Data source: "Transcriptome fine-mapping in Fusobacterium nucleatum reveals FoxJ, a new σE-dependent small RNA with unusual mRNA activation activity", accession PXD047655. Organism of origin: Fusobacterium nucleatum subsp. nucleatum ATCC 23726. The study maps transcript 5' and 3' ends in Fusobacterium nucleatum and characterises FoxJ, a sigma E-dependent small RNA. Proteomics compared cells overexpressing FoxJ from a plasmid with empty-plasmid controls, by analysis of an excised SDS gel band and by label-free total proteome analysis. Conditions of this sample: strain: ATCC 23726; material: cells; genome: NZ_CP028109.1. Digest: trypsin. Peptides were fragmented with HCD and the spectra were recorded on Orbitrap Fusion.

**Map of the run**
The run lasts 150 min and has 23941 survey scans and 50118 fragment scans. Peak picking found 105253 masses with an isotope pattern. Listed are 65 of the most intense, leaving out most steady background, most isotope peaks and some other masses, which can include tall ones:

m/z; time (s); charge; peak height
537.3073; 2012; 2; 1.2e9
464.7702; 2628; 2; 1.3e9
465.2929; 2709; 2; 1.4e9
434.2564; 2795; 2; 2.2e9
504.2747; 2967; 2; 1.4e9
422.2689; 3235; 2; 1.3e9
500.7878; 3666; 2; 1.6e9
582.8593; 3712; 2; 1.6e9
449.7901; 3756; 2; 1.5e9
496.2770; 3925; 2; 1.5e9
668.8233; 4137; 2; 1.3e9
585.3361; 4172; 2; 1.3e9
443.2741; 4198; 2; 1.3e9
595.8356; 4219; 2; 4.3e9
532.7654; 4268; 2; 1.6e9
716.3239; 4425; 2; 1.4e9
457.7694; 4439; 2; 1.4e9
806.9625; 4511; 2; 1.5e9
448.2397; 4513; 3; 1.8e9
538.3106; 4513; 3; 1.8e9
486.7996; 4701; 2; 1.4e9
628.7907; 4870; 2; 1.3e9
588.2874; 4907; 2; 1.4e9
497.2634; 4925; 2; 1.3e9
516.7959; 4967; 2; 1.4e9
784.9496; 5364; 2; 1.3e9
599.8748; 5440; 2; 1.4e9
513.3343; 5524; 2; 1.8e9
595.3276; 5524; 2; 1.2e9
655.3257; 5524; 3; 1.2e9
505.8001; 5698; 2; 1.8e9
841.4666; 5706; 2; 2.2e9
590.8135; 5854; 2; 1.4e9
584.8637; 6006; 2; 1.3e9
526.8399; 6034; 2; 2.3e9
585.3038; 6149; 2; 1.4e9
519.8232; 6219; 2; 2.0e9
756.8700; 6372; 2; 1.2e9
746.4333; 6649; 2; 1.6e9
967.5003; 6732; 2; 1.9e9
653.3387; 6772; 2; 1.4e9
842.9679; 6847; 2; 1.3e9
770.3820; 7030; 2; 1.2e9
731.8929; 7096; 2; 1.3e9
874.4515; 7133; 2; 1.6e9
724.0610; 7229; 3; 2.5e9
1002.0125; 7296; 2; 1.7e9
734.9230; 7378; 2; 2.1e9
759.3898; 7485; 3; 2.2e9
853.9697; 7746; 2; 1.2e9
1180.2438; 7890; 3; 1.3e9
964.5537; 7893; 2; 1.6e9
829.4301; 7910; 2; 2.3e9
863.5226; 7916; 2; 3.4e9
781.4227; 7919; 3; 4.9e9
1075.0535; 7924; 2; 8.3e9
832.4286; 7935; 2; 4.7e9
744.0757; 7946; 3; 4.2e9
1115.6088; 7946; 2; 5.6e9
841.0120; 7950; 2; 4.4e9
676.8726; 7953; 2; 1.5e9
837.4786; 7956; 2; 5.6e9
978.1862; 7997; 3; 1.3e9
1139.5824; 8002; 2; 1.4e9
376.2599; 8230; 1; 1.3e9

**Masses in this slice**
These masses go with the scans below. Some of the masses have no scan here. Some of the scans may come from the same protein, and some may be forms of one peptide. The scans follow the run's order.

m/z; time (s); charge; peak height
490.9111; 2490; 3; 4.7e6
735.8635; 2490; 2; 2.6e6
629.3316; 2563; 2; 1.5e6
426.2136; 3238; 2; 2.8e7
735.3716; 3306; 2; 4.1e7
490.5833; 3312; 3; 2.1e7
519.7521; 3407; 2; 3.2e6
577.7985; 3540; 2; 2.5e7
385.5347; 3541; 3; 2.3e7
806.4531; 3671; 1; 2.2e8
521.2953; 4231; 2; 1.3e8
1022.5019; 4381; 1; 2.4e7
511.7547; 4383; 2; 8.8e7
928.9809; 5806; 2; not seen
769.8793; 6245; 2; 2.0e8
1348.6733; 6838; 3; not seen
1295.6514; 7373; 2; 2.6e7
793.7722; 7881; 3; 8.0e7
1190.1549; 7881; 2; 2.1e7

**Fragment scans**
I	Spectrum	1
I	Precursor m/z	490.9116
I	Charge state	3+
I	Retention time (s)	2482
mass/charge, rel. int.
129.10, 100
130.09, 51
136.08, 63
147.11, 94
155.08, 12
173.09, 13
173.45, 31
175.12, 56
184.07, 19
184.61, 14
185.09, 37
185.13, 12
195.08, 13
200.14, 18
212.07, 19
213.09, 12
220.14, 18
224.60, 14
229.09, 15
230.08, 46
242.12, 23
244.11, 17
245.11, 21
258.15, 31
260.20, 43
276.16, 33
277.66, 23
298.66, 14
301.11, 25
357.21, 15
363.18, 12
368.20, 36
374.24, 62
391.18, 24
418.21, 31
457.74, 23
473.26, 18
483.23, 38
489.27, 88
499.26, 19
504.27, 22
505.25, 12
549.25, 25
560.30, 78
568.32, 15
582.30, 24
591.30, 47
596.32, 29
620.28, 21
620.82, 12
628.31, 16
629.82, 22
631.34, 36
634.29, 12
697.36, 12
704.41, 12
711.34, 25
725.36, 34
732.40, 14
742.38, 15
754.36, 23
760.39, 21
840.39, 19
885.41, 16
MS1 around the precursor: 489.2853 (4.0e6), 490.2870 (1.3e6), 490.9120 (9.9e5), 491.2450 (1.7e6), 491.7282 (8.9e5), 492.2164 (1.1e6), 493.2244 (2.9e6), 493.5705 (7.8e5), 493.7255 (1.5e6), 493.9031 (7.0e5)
Annotation: y1 +K 147.11, y2 +L 260.20, y3 +N 374.24, y4 +N[Deamidated] 489.27, y5 +A 560.30, y6 +A 631.34, y7 +E 760.39, y11^2+ 629.82, b2 +DP 213.09, b4 +NR 483.23, b4^2+ 242.12, b5 +V 582.30, b6 +E 711.34, b7 +E 840.39, b10^2+ +AAN[Deamidated] 549.25, y1-H2O 129.10, y1-NH3 130.09, y3-NH3 357.21, y7-H2O 742.38, y11-H2O^2+ 620.82, b2-H2O 195.08, a2 185.09, internal N[Deamidated]N 230.08, internal AN[Deamidated]N 301.11, internal PNR 368.20, internal NRVE 499.26, internal PNRVE 596.32, internal PNRVEE 725.36
Candidate: DPNRVEEAAN[Deamidated]NLK
Estimated confidence: 95%
Not ruled out: none
Protein: Acetyl-coenzyme A carboxylase carboxyl transferase subunit alpha (accA, Q8RG99)

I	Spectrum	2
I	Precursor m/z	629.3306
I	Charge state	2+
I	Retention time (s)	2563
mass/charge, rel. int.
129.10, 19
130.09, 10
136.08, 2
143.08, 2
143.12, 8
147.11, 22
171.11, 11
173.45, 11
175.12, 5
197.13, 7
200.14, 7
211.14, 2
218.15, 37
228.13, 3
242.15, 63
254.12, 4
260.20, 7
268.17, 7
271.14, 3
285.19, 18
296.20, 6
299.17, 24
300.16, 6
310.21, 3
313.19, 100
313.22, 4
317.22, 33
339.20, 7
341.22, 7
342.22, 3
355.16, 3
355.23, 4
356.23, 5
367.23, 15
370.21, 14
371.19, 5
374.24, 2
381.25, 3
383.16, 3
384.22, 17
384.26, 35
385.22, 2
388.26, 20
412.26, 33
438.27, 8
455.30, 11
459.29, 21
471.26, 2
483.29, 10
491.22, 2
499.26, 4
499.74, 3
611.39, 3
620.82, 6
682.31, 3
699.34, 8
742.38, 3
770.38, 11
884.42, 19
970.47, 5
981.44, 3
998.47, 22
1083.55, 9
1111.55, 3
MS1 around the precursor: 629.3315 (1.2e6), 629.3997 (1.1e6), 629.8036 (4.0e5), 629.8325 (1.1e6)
Against scan 1, this peptide measures about 213.07 Da lighter. Recurring here: that scan's y1, y2 and y3.
Annotation: y1 +K 147.11, y2 +L 260.20, y3 +N 374.24, b4 499.26, b6 +EA 699.34, b7 +A 770.38, b8 +N 884.42, b9 +N 998.47, b9^2+ 499.74, b10 +L 1111.55, y1-H2O 129.10, y1-NH3 130.09, y3-H2O 356.23, y4-NH3 471.26, b2-NH3 254.12, b6-NH3 682.31, b9-NH3 981.44, b9-NH3^2+ 491.22, a7 742.38, a9 970.47, a10 1083.55, prec-NH3^2+ 620.82
Candidate: NRVEEAANNLK
Estimated confidence: 99%
Not ruled out: none
Protein: Acetyl-coenzyme A carboxylase carboxyl transferase subunit alpha (accA, Q8RG99)

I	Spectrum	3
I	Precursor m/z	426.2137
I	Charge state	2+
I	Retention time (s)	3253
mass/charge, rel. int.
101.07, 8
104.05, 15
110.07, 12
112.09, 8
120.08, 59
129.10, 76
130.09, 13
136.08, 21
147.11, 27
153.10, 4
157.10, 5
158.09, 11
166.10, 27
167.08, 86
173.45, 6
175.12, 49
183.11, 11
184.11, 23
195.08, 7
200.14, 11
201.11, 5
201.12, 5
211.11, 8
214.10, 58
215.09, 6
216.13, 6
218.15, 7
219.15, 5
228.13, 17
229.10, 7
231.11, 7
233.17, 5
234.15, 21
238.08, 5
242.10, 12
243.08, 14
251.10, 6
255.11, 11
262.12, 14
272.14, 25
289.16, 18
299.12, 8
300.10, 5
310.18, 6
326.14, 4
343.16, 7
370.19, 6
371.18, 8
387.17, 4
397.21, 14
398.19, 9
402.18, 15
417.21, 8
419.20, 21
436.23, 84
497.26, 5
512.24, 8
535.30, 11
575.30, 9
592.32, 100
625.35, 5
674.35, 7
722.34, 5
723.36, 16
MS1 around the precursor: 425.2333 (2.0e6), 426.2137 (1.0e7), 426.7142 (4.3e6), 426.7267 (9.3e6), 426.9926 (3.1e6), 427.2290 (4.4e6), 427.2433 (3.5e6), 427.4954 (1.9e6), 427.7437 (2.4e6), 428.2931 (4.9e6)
Annotation: y1 +R 175.12, y2 +N 289.16, y3 +F 436.23, y4 +V 535.30, y5 +G 592.32, y6 +M 723.36, y1-NH3 158.09, y2-NH3 272.14, y3-NH3 419.20, y5-NH3 575.30, b2-H2O 242.10, b2-NH3 243.08, b3-H2O 299.12, b3-NH3 300.10, b4-H2O 398.19, a1 101.07, prec-H2O^2+ 417.21, internal GV-CO 129.10, internal GV 157.10, internal FN 262.12, M immonium 104.05, R-NH3 immonium 112.09, F immonium 120.08
Candidate: QMGVFNR
Estimated confidence: 99%
Not ruled out: none
Protein: Acetyl-coenzyme A carboxylase carboxyl transferase subunit alpha (accA, Q8RG99)

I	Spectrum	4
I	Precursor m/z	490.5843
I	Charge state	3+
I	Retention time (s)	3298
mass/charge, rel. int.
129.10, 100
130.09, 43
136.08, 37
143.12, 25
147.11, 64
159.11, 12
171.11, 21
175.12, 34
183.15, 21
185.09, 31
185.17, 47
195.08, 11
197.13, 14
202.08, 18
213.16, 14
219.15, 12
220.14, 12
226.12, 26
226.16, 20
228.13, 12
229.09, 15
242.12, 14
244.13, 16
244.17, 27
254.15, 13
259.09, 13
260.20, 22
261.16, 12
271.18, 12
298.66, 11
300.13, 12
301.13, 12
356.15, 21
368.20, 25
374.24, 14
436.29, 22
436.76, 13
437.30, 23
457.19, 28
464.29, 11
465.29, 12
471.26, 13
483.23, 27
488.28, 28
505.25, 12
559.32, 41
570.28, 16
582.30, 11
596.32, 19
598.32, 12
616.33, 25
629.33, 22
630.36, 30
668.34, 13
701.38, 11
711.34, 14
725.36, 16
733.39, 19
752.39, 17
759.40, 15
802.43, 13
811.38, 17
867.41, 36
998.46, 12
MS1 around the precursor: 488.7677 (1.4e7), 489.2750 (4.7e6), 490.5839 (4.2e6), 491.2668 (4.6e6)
Relative to scan 1, this peptide measures about 0.98 Da lighter. The peaks in common include scan 1's b4, b4^2+, b5, b6, y1, y2 and y3. Moved by the same mass, divided by the ion's charge: that scan's y4 to 488.28, y5 to 559.32, y6 to 630.36, y7 to 759.40, y11^2+ to 629.33.
Annotation: y1 +K 147.11, y2 +L 260.20, y3 +N 374.24, y4 +N 488.28, y5 +A 559.32, y6 +A 630.36, y7 +E 759.40, y11^2+ 629.33, b4 483.23, b4^2+ 242.12, b5 +V 582.30, b6 +E 711.34, y1-H2O 129.10, y1-NH3 130.09, y4-NH3 471.26, b2-H2O 195.08, a2 185.09, internal ANN 300.13, internal PNR 368.20, internal PNRVE 596.32, internal PNRVEE 725.36
Candidate: DPNRVEEAANNLK
Estimated confidence: 99%
Not ruled out: none
Protein: Acetyl-coenzyme A carboxylase carboxyl transferase subunit alpha (accA, Q8RG99)

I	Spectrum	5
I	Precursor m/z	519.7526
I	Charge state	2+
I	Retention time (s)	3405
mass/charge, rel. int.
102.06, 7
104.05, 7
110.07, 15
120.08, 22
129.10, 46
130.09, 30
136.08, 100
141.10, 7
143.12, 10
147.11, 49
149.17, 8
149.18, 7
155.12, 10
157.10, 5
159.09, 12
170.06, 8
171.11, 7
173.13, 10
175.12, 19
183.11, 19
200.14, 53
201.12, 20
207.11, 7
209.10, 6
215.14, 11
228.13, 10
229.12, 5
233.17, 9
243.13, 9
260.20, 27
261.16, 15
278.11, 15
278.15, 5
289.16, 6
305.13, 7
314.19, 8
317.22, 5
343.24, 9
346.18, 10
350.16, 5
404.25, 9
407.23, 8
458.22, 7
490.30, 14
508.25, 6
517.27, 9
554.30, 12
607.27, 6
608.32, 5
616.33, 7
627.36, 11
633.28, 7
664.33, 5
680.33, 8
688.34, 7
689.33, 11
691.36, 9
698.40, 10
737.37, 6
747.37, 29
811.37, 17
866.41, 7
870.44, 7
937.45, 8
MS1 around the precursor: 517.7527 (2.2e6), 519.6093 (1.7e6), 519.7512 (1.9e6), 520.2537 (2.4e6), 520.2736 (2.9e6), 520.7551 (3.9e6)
Annotation: y1 +K 147.11, y2 +I 260.20, y3 +G 317.22, y4 +S 404.25, y6 +EM 664.33, y7 +M[Oxidation] 811.37, b2 +NL 228.13, y1-H2O 129.10, y1-NH3 130.09, y7-CH4SO 747.37, a2 200.14, E immonium 102.06, M immonium 104.05
Candidate: NLM[Oxidation]EMSGIK
Estimated confidence: 50%
Not ruled out: NLMEM[Oxidation]SGIK [50%]
Too few site-determining ions to place the modification firmly.
Protein: Acetyl-coenzyme A carboxylase carboxyl transferase subunit alpha (accA, Q8RG99)
Probable second peptide in the scan: GGYAHFM[Oxidation]IK, 2+, precursor 520.25. Ions: b3 278.11, y3 407.23, y4 554.30, b6 633.28, y5 691.36

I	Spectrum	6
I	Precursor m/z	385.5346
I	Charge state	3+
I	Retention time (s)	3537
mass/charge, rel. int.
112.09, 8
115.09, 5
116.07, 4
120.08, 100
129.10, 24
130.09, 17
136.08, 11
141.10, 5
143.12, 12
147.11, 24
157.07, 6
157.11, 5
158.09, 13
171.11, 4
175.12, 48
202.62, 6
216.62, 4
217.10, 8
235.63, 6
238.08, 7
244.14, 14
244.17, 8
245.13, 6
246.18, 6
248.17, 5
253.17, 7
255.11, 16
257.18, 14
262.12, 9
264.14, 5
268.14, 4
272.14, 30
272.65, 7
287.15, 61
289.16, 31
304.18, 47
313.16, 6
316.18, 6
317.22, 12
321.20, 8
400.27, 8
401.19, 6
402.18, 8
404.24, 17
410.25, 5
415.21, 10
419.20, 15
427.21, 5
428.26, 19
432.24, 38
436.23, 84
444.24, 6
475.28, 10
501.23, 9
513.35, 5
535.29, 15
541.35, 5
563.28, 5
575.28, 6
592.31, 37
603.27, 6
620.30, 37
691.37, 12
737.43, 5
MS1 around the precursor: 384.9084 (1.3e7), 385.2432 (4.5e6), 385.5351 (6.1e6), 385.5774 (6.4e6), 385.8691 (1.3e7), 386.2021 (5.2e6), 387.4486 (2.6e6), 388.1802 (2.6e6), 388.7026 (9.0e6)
Against scan 3, this peptide measures about 303.17 Da heavier. Recurring here: scan 3's y1, y2 and y3.
Annotation: y1 +R 175.12, y2 +N 289.16, y3 +F 436.23, b2 +FR 304.18, b3 +Q 432.24, b3^2+ 216.62, b4 +M 563.28, b5 +G 620.30, y1-H2O 157.11, y1-NH3 158.09, y2-NH3 272.14, y3-NH3 419.20, b2-NH3 287.15, b3-NH3 415.21, b5-NH3 603.27, a3 404.24, internal FN 262.12, R-NH3 immonium 112.09, F immonium 120.08
Candidate: FRQMGVFNR
Estimated confidence: 99%
Not ruled out: none
Protein: Acetyl-coenzyme A carboxylase carboxyl transferase subunit alpha (accA, Q8RG99)

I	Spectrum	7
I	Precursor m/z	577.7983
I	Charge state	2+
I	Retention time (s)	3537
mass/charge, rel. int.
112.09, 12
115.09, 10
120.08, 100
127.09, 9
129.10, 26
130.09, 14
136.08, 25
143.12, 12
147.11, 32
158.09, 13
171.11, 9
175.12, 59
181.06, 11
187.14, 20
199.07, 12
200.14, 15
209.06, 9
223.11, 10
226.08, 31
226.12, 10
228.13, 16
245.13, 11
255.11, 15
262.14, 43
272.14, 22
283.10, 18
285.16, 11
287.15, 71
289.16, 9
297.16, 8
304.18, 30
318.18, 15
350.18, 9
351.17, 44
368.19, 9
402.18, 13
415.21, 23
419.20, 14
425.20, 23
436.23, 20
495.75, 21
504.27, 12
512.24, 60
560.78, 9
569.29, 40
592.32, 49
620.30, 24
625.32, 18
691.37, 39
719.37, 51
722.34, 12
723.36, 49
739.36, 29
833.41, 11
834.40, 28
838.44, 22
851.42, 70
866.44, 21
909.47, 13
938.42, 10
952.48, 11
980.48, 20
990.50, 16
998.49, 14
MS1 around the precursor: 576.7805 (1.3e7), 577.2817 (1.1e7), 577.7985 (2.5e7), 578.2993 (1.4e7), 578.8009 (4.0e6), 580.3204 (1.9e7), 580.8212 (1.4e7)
Same neutral mass as scan 6, in a different charge state and at about the same time. Shared peaks include scan 6's b2, b5, y1, y2 and y3.
Annotation: y1 +R 175.12, y2 +N 289.16, y3 +F 436.23, y5 +GV 592.32, y6 +M 723.36, y7 +Q 851.42, y8^2+ +R 504.27, b2 +FR 304.18, b5 +QMG 620.30, b6 +V 719.37, b7 +F 866.44, b8 +N 980.48, y1-NH3 158.09, y2-NH3 272.14, y3-NH3 419.20, y7-NH3 834.40, y8-NH3 990.50, y8-NH3^2+ 495.75, b2-NH3 287.15, b3-NH3 415.21, b7-NH3^2+ 425.20, a6 691.37, a7 838.44, a8 952.48, prec-NH3^2+ 569.29, R-NH3 immonium 112.09, F immonium 120.08
Candidate: FRQMGVFNR
Estimated confidence: 99%
Not ruled out: none
Protein: Acetyl-coenzyme A carboxylase carboxyl transferase subunit alpha (accA, Q8RG99)
Probable second peptide in the scan: ENGLNISYDK, 2+, precursor 576.78. Ions: y1 147.11, y2 262.14, y4 512.24, y5 625.32, y6 739.36, y8 909.47

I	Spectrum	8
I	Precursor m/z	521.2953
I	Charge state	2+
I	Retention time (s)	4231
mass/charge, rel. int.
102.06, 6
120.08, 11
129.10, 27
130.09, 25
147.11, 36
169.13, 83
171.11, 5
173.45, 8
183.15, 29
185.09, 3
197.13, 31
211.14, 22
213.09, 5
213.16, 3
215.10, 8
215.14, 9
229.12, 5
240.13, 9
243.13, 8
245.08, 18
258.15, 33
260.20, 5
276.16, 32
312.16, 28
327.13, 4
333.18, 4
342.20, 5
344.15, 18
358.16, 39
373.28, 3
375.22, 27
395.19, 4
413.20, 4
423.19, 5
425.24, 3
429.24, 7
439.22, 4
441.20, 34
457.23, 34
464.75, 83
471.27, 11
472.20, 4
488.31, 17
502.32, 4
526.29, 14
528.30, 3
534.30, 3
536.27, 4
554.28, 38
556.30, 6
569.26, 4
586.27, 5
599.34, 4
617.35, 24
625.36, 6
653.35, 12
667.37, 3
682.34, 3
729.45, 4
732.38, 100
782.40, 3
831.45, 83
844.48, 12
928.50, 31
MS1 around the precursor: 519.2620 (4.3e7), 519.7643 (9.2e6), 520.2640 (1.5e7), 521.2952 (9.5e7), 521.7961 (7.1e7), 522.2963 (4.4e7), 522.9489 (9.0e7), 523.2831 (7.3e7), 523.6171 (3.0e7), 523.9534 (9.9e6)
Annotation: y1 +K 147.11, y2 +E 276.16, y3 +V 375.22, y4 +L 488.31, y5 +E 617.35, y6 +D 732.38, y7 +V 831.45, y8 +P 928.50, y8^2+ 464.75, b2 +LP 211.14, b4 +VD 425.24, b5 +E 554.28, b6 +L 667.37, y1-H2O 129.10, y1-NH3 130.09, y2-H2O 258.15, y5-H2O 599.34, b5-H2O 536.27, a2 183.15, a5 526.29, internal PV-CO 169.13, internal PV 197.13, internal LV 213.16, internal VD 215.10, internal EL-CO 215.14, internal VE 229.12, internal EL 243.13, internal DE 245.08, internal PVD 312.16, internal ELV 342.20, internal VDE 344.15, internal DEL 358.16, internal PVDE 441.20, internal VDEL 457.23, internal PVDELV 653.35, E immonium 102.06
Candidate: LPVDELVEK
Estimated confidence: 50%
Not ruled out: IPVDELVEK [50%]
These differ only by I and L, which have the same mass.
Protein: Acetyl-coenzyme A carboxylase carboxyl transferase subunit alpha (accA, Q8RG99)
Probable second peptide in the scan: TPDNIELLK, 2+, precursor 521.79. Ions: y2 260.20, y3 373.28, y4 502.32, y6 729.45, y7 844.48

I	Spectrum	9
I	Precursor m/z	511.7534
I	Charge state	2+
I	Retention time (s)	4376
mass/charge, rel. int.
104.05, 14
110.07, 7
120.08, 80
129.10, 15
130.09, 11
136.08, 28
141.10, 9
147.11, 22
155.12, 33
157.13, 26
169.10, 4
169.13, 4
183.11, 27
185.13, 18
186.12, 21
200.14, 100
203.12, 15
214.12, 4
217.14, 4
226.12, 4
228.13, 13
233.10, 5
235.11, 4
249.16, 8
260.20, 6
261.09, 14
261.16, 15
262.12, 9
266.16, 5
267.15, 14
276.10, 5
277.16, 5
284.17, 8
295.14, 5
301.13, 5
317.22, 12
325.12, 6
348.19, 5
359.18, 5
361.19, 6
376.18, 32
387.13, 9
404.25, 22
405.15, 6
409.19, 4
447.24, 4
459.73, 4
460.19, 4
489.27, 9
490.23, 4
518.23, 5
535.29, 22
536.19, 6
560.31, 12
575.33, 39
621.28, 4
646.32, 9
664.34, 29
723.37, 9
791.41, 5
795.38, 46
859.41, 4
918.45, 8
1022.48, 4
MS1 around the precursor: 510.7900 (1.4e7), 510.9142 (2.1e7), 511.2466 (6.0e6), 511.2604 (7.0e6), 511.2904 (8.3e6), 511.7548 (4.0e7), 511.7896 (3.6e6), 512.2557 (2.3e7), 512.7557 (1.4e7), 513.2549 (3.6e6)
Annotation: y1 +K 147.11, y2 +I 260.20, y3 +G 317.22, y4 +S 404.25, y5 +M 535.29, y6 +E 664.34, y7 +M 795.38, b2 +NL 228.13, b3 +M 359.18, y1-H2O 129.10, y1-NH3 130.09, y6-H2O 646.32, a2 200.14, internal MSG 276.10, internal EMSG 405.15, M immonium 104.05
Candidate: NLMEMSGIK
Estimated confidence: 99%
Not ruled out: none
Protein: Acetyl-coenzyme A carboxylase carboxyl transferase subunit alpha (accA, Q8RG99)

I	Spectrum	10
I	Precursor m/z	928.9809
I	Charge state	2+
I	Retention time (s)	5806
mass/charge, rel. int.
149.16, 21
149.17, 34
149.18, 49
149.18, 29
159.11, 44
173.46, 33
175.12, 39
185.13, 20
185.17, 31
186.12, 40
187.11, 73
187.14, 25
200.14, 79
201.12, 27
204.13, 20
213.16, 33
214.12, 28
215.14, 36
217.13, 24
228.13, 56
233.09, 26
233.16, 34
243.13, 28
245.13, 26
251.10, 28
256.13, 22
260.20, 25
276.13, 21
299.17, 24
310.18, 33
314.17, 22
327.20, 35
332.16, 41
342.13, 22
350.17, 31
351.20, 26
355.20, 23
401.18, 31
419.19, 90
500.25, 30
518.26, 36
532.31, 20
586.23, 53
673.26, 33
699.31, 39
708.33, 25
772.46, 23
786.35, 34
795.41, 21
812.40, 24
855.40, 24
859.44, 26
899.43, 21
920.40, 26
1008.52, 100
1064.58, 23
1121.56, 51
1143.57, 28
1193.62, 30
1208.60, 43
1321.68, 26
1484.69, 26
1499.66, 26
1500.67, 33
Annotation: y2 +YK 310.18, y10 1121.56, y11 +S 1208.60, y12 +I 1321.68, b2 +SV 187.11, b3 +Y 350.17, b3-H2O 332.16, b4-H2O 419.19, b5-H2O 518.26, a2 159.11, internal PEGC[Carbamidomethyl]AA 586.23
Candidate: SVYSVISPEGC[Carbamidomethyl]AAILYK
Estimated confidence: 90%
Not ruled out: none
Protein: Acetyl-coenzyme A carboxylase carboxyl transferase subunit alpha (accA, Q8RG99)

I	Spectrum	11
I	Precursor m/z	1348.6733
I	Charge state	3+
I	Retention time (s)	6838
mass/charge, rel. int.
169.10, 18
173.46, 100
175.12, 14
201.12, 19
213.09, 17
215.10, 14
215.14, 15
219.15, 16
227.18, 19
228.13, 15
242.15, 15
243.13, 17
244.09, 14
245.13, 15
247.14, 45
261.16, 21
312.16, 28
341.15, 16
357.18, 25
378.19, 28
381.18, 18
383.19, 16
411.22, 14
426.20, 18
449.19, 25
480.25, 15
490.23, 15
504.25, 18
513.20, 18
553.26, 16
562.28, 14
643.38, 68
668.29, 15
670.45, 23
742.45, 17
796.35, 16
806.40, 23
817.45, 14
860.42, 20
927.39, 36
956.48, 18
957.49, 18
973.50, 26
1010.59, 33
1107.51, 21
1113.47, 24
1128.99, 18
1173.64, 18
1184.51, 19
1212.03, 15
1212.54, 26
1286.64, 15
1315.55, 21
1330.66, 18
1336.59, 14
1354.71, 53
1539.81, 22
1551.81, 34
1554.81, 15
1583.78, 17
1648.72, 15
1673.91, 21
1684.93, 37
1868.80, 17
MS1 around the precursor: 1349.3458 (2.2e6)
Annotation: y12 1354.71, y23^2+ 1286.64, b2 +VF 247.14, b3 +M 378.19, a2 219.15
Candidate: VFMLEN[Deamidated]SVYSVISPEGC[Carbamidomethyl]AAILYKDPNRVEEAANNLK selected as M+2
Estimated confidence: 40%
Not ruled out: VFMLENSVYSVISPEGC[Carbamidomethyl]AAILYKDPNRVEEAANNLK selected as M+3 [15%]; anything else [45%]
A deamidated peptide is hard to tell from a heavier isotope of the unmodified one.
Protein: Acetyl-coenzyme A carboxylase carboxyl transferase subunit alpha (accA, Q8RG99), if the peptide is right

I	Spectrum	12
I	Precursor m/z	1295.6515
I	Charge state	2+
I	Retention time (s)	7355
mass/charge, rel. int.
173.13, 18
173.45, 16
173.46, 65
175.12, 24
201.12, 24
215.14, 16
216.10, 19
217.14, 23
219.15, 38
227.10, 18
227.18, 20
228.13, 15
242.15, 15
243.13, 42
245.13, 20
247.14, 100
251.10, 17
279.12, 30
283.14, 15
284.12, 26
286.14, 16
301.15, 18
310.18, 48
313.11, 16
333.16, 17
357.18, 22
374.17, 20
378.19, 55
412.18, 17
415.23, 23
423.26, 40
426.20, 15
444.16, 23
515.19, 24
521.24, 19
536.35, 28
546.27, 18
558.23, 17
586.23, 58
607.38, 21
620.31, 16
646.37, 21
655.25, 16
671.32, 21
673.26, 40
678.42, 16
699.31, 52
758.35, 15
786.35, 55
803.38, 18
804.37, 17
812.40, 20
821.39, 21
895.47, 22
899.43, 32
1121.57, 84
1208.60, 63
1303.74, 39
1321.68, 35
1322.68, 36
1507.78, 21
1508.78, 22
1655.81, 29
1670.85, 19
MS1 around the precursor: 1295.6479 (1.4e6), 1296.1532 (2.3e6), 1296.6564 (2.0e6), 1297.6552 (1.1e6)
Compared with scan 10, this peptide measures about 733.34 Da heavier. The peaks in common include that scan's y2, y10, y11 and y12.
Annotation: y2 +YK 310.18, y3 +L 423.26, y4 +I 536.35, y5 +A 607.38, y6 +A 678.42, y8 +GC[Carbamidomethyl] 895.47, y10 +PE 1121.57, y11 +S 1208.60, y12 +I 1321.68, y14 +SV 1507.78, y15 +Y 1670.85, b2 +VF 247.14, b3 +M 378.19, b5 +LE 620.31, b7 +NS 821.39, b7-H2O 803.38, a2 219.15, internal NSV-H2O 283.14, internal PEG 284.12, internal NSV 301.15, internal LEN 357.18, internal MLE 374.17, internal PEGC[Carbamidomethyl] 444.16, internal PEGC[Carbamidomethyl]A 515.19, internal FMLE 521.24, internal PEGC[Carbamidomethyl]AA 586.23, y12 iso1 1322.68, y14 iso1 1508.78
Candidate: VFMLENSVYSVISPEGC[Carbamidomethyl]AAILYK
Estimated confidence: 99%
Not ruled out: none
Protein: Acetyl-coenzyme A carboxylase carboxyl transferase subunit alpha (accA, Q8RG99)

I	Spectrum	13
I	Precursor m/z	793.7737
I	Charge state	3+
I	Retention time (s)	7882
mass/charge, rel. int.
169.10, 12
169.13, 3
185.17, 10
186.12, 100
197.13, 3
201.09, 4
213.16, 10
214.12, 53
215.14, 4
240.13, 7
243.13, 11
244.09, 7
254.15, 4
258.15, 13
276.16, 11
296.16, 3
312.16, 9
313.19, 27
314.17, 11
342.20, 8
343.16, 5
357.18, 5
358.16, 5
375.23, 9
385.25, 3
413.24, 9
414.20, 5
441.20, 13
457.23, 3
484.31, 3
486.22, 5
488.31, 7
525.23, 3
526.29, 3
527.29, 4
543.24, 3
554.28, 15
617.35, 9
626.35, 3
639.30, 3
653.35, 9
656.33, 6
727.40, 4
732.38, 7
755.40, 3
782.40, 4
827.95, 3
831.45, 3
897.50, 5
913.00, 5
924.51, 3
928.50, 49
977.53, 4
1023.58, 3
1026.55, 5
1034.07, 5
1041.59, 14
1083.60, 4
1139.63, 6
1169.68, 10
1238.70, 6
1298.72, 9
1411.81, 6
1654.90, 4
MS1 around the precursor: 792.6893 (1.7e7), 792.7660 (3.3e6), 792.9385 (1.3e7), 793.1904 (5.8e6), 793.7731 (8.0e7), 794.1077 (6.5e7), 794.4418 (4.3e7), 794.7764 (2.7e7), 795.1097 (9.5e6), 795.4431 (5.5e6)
Annotation: y2 +EK 276.16, y3 +V 375.23, y4 +L 488.31, y5 +E 617.35, y6 +D 732.38, y7 +V 831.45, y8 +P 928.50, y9 +L 1041.59, y10 +K 1169.68, y11 +E 1298.72, y12 +L 1411.81, y14 +NE 1654.90, y14^2+ 827.95, y16^2+ +AV 913.00, y17^2+ +E 977.53, y18^2+ +L 1034.07, y19^2+ +V 1083.60, b2 +NV 214.12, b3 +V 313.19, b6 +LEA 626.35, y2-H2O 258.15, y9-H2O 1023.58, b3-NH3 296.16, a2 186.12, internal PV-CO 169.13, internal VL-CO 185.17, internal PV 197.13, internal EA 201.09, internal VL 213.16, internal LE-CO 215.14, internal LE 243.13, internal NE 244.09, internal PVD 312.16, internal LEA 314.17, internal VLE 342.20, internal VNE 343.16, internal NEL 357.18, internal DEL 358.16, internal VLEA 413.24, internal EAVN 414.20, internal PVDE 441.20, internal VDEL 457.23, internal LEKL 484.31, internal NELE 486.22, internal PVDEL 554.28, internal PVDELV 653.35
Candidate: NVVLEAVNELEKLPVDELVEK
Estimated confidence: 99%
Not ruled out: none
Protein: Acetyl-coenzyme A carboxylase carboxyl transferase subunit alpha (accA, Q8RG99)

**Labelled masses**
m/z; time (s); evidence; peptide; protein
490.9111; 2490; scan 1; DPNRVEEAAN[Deamidated]NLK; accA
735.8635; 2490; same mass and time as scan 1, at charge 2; DPNRVEEAAN[Deamidated]NLK; accA
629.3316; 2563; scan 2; NRVEEAANNLK; accA
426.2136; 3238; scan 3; QMGVFNR; accA
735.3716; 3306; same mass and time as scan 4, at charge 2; DPNRVEEAANNLK; accA
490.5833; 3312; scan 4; DPNRVEEAANNLK; accA
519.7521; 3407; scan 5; NLM[Oxidation]EMSGIK (site uncertain); accA
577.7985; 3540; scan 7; FRQMGVFNR; accA
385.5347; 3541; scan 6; FRQMGVFNR; accA
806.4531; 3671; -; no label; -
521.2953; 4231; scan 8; LPVDELVEK (I or L uncertain); accA
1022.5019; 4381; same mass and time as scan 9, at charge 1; NLMEMSGIK; accA
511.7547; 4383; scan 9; NLMEMSGIK; accA
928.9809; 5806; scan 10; SVYSVISPEGC[Carbamidomethyl]AAILYK; accA
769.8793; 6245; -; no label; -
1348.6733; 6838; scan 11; VFMLEN[Deamidated]SVYSVISPEGC[Carbamidomethyl]AAILYKDPNRVEEAANNLK selected as M+2 (only a guess); accA, if the peptide is right
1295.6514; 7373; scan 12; VFMLENSVYSVISPEGC[Carbamidomethyl]AAILYK; accA
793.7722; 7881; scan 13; NVVLEAVNELEKLPVDELVEK; accA
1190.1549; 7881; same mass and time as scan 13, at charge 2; NVVLEAVNELEKLPVDELVEK; accA

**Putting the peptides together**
- Scans 1, 2, 3, 4, 5, 6, 7, 8, 9, 10, 12 and 13: 9 peptides of Acetyl-coenzyme A carboxylase carboxyl transferase subunit alpha (accA, Q8RG99). These scans cover residues 176-184, 209-244, 280-300 and 305-313 of its 313 residues. Scan 11 may belong here too.